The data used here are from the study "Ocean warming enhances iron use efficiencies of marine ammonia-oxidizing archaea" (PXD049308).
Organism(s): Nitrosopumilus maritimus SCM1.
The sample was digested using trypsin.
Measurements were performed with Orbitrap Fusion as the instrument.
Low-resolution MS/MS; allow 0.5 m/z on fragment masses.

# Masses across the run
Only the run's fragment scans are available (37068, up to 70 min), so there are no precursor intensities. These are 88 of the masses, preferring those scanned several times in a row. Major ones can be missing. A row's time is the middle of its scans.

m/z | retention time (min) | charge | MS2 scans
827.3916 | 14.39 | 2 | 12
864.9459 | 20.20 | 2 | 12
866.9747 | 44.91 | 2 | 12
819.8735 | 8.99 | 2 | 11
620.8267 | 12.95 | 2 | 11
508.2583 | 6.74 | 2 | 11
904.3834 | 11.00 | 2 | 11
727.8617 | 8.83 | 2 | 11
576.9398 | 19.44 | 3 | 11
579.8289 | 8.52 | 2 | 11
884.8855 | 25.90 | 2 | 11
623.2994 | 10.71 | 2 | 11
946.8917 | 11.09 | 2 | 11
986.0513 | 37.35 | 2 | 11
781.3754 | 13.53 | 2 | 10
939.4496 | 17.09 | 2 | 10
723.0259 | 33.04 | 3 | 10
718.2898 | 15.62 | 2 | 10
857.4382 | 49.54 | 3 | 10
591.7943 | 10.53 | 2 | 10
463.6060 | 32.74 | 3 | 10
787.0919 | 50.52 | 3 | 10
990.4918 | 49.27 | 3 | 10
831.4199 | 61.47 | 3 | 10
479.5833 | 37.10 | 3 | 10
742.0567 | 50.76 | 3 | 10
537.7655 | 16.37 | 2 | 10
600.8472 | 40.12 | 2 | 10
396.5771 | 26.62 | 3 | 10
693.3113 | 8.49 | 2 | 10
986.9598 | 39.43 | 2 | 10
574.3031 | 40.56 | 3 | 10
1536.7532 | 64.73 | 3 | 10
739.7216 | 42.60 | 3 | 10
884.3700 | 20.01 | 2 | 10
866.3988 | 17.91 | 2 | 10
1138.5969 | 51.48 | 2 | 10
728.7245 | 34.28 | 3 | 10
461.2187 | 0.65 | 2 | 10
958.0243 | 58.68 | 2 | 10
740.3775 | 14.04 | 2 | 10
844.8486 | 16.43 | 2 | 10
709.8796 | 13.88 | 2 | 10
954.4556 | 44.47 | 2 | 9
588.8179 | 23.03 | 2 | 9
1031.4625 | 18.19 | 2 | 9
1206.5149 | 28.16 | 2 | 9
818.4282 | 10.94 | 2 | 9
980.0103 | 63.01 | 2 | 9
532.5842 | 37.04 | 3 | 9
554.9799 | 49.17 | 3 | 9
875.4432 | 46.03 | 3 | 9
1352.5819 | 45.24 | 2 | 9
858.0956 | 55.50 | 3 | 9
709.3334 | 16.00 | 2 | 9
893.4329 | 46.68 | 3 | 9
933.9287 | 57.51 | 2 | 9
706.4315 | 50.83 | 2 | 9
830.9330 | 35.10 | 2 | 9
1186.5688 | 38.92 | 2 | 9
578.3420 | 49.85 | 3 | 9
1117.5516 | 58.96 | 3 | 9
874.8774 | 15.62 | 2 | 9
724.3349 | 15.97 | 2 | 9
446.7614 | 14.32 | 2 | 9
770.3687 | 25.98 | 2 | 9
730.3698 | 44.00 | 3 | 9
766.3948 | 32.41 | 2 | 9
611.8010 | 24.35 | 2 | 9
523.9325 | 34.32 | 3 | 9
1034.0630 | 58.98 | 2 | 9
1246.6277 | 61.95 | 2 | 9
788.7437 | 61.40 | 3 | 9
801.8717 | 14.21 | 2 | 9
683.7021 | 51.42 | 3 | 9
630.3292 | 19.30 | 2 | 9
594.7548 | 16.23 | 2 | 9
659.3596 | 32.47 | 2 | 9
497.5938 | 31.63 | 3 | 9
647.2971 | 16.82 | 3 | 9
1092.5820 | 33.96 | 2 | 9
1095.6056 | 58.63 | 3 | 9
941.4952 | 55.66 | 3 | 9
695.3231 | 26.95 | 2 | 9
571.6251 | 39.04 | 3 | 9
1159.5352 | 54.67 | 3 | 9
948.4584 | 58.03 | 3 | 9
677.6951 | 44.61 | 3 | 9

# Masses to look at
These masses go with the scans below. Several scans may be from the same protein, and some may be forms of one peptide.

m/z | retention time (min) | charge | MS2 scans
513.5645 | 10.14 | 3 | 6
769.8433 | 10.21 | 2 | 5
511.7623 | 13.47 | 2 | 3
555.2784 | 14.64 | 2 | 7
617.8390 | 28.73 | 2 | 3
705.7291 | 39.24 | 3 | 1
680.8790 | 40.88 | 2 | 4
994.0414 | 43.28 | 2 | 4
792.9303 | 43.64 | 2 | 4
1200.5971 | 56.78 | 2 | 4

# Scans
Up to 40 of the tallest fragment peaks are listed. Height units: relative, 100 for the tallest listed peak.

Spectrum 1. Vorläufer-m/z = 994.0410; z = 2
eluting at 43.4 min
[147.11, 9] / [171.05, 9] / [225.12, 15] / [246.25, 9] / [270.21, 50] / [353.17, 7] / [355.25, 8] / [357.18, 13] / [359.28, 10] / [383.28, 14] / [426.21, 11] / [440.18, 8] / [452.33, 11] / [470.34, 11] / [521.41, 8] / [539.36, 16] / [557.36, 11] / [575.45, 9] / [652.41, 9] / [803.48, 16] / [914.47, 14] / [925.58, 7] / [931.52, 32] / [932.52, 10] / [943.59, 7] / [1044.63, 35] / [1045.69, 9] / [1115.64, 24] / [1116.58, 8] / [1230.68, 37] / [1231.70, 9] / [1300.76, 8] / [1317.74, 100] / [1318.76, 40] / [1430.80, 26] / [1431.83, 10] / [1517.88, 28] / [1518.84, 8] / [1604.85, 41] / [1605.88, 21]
Peak labels: 147.11 (y1 +K); 246.25 (y2 +V); 359.28 (y3 +L); 575.45 (y5 +SE); 803.48 (y7 +NN); 931.52 (y8 +Q); 1044.63 (y9 +I); 1115.64 (y10 +A); 1230.68 (y11 +D); 1317.74 (y12 +S); 1430.80 (y13 +I); 1517.88 (y14 +S); 1604.85 (y15 +S); 171.05 (b2 +GL); 270.21 (b3 +V); 383.28 (b4 +I); 470.34 (b5 +S); 557.36 (b6 +S); 943.59 (b10); 914.47 (y8-NH3); 1300.76 (y12-NH3); 452.33 (b5-H2O); 539.36 (b6-H2O); 652.41 (b7-H2O); 925.58 (b10-H2O); 355.25 (a4); 932.52 (y8 isotope); 1045.69 (y9 isotope); 1116.58 (y10 isotope); 1231.70 (y11 isotope); 1318.76 (y12 isotope); 1431.83 (y13 isotope); 1518.84 (y14 isotope); 1605.88 (y15 isotope)
Proposed sequence: GLVISSISDAIQNNSELVK, firm
Source protein: FeS assembly protein SufD (Nmar_0496, A9A1A6)

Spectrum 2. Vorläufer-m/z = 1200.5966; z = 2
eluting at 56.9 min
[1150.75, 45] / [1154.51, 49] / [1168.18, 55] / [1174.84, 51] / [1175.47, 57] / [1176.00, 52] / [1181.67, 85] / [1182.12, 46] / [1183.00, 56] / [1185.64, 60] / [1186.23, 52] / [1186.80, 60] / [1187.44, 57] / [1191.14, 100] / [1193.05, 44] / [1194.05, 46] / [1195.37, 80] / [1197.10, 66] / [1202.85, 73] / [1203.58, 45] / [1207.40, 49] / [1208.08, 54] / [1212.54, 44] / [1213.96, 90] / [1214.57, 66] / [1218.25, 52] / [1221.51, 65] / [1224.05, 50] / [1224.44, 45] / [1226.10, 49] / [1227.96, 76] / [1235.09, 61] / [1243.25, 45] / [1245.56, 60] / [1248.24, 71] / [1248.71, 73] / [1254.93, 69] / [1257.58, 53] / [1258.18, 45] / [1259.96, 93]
Peak labels: 1185.64 (y11)
Proposed sequence: TDLAQDATVNWYSGLFGSVLSR, tentative
Source protein: FeS assembly protein SufD (Nmar_0496, A9A1A6), if the peptide is right

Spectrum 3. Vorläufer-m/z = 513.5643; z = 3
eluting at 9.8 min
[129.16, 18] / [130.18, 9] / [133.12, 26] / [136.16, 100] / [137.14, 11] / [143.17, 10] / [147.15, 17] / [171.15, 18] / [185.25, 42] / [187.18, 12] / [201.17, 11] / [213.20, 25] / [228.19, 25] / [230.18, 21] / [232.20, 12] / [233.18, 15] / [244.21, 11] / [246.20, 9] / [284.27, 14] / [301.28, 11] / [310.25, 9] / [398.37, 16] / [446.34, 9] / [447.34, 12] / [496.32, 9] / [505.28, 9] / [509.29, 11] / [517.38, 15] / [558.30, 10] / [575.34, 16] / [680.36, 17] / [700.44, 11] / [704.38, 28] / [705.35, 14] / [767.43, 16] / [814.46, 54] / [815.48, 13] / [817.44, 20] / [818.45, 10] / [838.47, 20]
Peak labels: 147.15 (y1 +K); 310.25 (y2 +Y); 447.34 (y3 +H); 575.34 (y4 +Q); 704.38 (y5 +E); 817.44 (y6 +I); 509.29 (y8^2 +AE); 129.16 (y1-H2O); 136.16 (imm Y); 705.35 (y5 isotope); 818.45 (y6 isotope)
Proposed sequence: YNEDAEIEQHYK, firm
Source protein: FeS assembly protein SufD (Nmar_0496, A9A1A6)

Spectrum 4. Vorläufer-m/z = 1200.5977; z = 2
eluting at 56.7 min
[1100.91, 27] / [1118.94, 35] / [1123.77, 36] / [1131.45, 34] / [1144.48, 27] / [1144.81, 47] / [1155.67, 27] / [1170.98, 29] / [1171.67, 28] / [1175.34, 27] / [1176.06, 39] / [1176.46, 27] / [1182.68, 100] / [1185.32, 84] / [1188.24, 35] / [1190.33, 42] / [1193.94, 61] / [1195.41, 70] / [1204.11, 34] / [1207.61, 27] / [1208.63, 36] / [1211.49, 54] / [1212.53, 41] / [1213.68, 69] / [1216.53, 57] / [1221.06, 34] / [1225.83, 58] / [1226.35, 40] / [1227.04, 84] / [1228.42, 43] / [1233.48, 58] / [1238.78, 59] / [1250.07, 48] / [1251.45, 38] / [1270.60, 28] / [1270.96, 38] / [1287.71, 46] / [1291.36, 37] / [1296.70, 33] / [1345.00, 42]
Peak labels: none made
Proposed sequence: TDLAQDATVNWYSGLFGSVLSR, tentative
Source protein: FeS assembly protein SufD (Nmar_0496, A9A1A6), if the peptide is right

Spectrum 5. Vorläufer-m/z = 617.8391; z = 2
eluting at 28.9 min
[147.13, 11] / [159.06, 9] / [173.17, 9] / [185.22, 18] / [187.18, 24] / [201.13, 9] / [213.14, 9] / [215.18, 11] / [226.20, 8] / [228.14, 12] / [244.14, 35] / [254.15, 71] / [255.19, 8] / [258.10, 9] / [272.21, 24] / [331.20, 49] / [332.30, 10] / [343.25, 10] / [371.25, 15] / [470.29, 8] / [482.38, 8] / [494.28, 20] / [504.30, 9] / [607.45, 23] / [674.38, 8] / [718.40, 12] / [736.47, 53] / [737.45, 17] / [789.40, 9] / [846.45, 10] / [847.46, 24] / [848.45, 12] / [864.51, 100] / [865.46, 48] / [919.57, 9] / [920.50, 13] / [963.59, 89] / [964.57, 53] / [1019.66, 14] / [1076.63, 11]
Peak labels: 147.13 (y1 +K); 331.20 (y3 +SP); 494.28 (y4 +Y); 607.45 (y5 +L); 736.47 (y6 +E); 864.51 (y7 +Q); 963.59 (y8 +V); 1076.63 (y9 +I); 159.06 (b2 +AS); 272.21 (b3 +I); 371.25 (b4 +V); 226.20 (y2-H2O); 718.40 (y6-H2O); 846.45 (y7-H2O); 847.46 (y7-NH3); 254.15 (b3-H2O); 343.25 (a4); 244.14 (y2 or a3); 737.45 (y6 isotope); 848.45 (y7-NH3 isotope); 865.46 (y7 isotope); 964.57 (y8 isotope)
Proposed sequence: ASIVQELYSPK, firm
Source protein: FeS assembly protein SufD (Nmar_0496, A9A1A6)

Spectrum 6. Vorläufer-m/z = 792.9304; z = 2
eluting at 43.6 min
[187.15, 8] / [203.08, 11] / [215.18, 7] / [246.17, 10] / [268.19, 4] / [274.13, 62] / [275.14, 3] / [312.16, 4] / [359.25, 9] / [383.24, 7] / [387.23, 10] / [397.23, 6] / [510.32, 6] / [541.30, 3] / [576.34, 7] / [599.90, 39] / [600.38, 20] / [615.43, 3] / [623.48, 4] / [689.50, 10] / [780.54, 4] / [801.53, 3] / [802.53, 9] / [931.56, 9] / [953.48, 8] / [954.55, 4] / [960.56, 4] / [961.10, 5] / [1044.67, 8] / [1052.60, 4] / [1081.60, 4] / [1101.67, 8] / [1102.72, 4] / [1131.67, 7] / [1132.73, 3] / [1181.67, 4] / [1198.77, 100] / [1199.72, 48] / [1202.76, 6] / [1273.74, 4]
Peak labels: 576.34 (y5); 689.50 (y6 +L); 802.53 (y7 +I); 931.56 (y8 +E); 1044.67 (y9 +L); 1101.67 (y10 +G); 1198.77 (y11 +P); 599.90 (y11^2); 203.08 (b2 +SD); 274.13 (b3 +A); 387.23 (b4 +I); 541.30 (b6 +PG); 1181.67 (y11-NH3); 359.25 (a4); 246.17 (a3 or y2); 1102.72 (y10 isotope); 1199.72 (y11 isotope)
Proposed sequence: SDAIPGLEILTNDVK, firm
Source protein: FeS assembly protein SufD (Nmar_0496, A9A1A6)

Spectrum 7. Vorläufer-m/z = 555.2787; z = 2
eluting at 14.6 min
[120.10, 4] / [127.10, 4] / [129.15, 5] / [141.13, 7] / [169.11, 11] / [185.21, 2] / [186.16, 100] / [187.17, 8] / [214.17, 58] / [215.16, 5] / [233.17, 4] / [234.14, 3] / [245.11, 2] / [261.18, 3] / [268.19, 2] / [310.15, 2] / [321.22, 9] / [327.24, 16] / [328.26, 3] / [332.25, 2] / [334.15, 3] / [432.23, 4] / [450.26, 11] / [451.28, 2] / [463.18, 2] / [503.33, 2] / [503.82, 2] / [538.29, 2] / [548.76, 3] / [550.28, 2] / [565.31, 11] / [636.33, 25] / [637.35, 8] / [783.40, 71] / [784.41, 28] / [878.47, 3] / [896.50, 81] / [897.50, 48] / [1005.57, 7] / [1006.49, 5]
Peak labels: 234.14 (y2 +SK); 321.22 (y3 +S); 450.26 (y4 +E); 565.31 (y5 +D); 636.33 (y6 +A); 783.40 (y7 +F); 896.50 (y8 +I); 214.17 (b2 +NV); 327.24 (b3 +I); 129.15 (y1-H2O); 432.23 (y4-H2O); 878.47 (y8-H2O); 186.16 (a2); 120.10 (imm F); 451.28 (y4 isotope); 637.35 (y6 isotope); 784.41 (y7 isotope); 897.50 (y8 isotope)
Proposed sequence: NVIFADESSK, firm
Source protein: FeS assembly protein SufD (Nmar_0496, A9A1A6)

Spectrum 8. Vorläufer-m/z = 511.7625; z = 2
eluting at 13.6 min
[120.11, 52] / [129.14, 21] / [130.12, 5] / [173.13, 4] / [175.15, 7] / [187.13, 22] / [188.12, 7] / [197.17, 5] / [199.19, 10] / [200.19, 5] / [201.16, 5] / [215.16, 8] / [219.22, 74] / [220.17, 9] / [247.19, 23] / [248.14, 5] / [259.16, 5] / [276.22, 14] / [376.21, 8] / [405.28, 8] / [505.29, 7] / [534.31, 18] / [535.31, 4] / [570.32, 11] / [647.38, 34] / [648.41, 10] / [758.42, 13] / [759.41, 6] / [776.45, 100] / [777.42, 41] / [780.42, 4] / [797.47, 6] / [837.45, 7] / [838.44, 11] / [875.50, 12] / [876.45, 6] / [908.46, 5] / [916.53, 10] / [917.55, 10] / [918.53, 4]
Peak labels: 175.15 (y1 +R); 276.22 (y2 +T); 405.28 (y3 +E); 534.31 (y4 +E); 647.38 (y5 +I); 776.45 (y6 +E); 875.50 (y7 +V); 247.19 (b2 +FV); 376.21 (b3 +E); 259.16 (y2-NH3); 758.42 (y6-H2O); 219.22 (a2); 535.31 (y4 isotope); 648.41 (y5 isotope); 777.42 (y6 isotope); 876.45 (y7 isotope)
Proposed sequence: FVEIEETR, firm
Source protein: FeS assembly protein SufD (Nmar_0496, A9A1A6)

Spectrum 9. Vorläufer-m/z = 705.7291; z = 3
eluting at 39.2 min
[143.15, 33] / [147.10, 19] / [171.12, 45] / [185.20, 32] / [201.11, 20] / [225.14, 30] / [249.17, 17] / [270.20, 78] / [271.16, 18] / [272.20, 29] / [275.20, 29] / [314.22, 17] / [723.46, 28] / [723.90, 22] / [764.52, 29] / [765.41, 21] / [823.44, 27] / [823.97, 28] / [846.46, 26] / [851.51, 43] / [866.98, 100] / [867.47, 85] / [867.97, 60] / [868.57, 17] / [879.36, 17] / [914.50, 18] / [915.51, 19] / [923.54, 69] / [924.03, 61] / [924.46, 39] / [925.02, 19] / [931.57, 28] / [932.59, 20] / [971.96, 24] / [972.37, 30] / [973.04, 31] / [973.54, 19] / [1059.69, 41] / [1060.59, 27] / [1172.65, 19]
Compared with scan 1, the neutral mass is about 128.10 Da heavier. Recurring here: that scan's b2, b3 and y1. Moved by the same mass: that scan's y7 to 931.57 (y8 here), y8 to 1059.69 (y9 here), y9 to 1172.65 (y10 here).
Peak labels: 147.10 (y1 +K); 275.20 (y2 +K); 931.57 (y8); 1059.69 (y9 +Q); 1172.65 (y10 +I); 723.46 (y13^2 +SDA); 823.44 (y15^2 +SI); 866.98 (y16^2 +S); 923.54 (y17^2 +I); 973.04 (y18^2 +V); 171.12 (b2 +GL); 270.20 (b3 +V); 143.15 (a2); 914.50 (y8-NH3 or y17-H2O^2); 932.59 (y8 isotope); 1060.59 (y9 isotope)
Proposed sequence: GLVISSISDAIQNNSELVKK, firm
Source protein: FeS assembly protein SufD (Nmar_0496, A9A1A6)

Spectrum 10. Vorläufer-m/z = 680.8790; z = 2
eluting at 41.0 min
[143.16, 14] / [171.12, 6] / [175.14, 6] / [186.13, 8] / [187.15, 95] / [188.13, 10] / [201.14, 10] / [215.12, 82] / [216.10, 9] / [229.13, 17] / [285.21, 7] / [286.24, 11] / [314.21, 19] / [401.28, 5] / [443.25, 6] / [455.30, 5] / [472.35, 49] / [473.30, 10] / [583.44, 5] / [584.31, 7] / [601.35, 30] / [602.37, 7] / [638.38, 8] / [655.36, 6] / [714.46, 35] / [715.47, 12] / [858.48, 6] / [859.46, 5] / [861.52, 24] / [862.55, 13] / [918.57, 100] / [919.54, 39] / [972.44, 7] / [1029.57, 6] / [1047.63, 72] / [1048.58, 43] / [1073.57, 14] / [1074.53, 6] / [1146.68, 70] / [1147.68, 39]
Peak labels: 175.14 (y1 +R); 472.35 (y4 +PLS); 601.35 (y5 +E); 714.46 (y6 +L); 861.52 (y7 +F); 918.57 (y8 +G); 1047.63 (y9 +E); 1146.68 (y10 +V); 215.12 (b2 +TI); 314.21 (b3 +V); 443.25 (b4 +E); 455.30 (y4-NH3); 583.44 (y5-H2O); 584.31 (y5-NH3); 1029.57 (y9-H2O); 187.15 (a2); 286.24 (a3); 473.30 (y4 isotope); 602.37 (y5 isotope); 715.47 (y6 isotope); 862.55 (y7 isotope); 919.54 (y8 isotope); 1048.58 (y9 isotope); 1147.68 (y10 isotope)
Proposed sequence: TIVEGFLEPLSR, firm
Source protein: FeS assembly protein SufD (Nmar_0496, A9A1A6)

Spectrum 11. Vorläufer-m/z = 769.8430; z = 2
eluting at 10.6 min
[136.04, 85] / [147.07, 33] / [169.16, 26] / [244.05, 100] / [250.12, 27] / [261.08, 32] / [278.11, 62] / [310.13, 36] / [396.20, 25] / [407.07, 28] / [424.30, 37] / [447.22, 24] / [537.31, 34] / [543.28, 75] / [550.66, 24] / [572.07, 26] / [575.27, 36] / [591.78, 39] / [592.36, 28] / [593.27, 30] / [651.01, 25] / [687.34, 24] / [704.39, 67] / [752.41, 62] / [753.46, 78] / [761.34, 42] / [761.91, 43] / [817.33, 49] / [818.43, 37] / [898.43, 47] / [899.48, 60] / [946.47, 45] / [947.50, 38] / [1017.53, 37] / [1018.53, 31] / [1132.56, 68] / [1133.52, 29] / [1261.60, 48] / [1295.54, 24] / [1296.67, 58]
The same neutral mass as scan 3, in a different charge state. The peaks in common include that scan's y1, y2, y3, y4, y5 and y6.
Peak labels: 147.07 (y1 +K); 310.13 (y2 +Y); 447.22 (y3 +H); 575.27 (y4 +Q); 704.39 (y5 +E); 817.33 (y6 +I); 946.47 (y7 +E); 1017.53 (y8 +A); 1132.56 (y9 +D); 1261.60 (y10 +E); 278.11 (b2 +YN); 407.07 (b3 +E); 593.27 (b5 +DA); 687.34 (y5-NH3); 261.08 (b2-NH3); 250.12 (a2); 1133.52 (y9 isotope)
Proposed sequence: YNEDAEIEQHYK, firm
Source protein: FeS assembly protein SufD (Nmar_0496, A9A1A6)

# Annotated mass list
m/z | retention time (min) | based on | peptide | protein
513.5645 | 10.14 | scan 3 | YNEDAEIEQHYK | FeS assembly protein SufD (A9A1A6)
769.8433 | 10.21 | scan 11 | YNEDAEIEQHYK | FeS assembly protein SufD (A9A1A6)
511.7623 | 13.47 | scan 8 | FVEIEETR | FeS assembly protein SufD (A9A1A6)
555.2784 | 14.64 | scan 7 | NVIFADESSK | FeS assembly protein SufD (A9A1A6)
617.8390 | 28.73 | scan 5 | ASIVQELYSPK | FeS assembly protein SufD (A9A1A6)
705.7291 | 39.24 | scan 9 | GLVISSISDAIQNNSELVKK | FeS assembly protein SufD (A9A1A6)
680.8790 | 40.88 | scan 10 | TIVEGFLEPLSR | FeS assembly protein SufD (A9A1A6)
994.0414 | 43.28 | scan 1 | GLVISSISDAIQNNSELVK | FeS assembly protein SufD (A9A1A6)
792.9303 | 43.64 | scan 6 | SDAIPGLEILTNDVK | FeS assembly protein SufD (A9A1A6)
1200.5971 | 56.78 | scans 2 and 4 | TDLAQDATVNWYSGLFGSVLSR (uncertain) | FeS assembly protein SufD (A9A1A6), if the peptide is right

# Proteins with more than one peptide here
- Scans 1, 3, 5, 6, 7, 8, 9, 10 and 11: 8 peptides of FeS assembly protein SufD (Nmar_0496, A9A1A6). These scans cover residues 110-129, 184-204, 355-369, 400-411 and 445-464 of its 466 residues. Scans 2 and 4 may belong here too.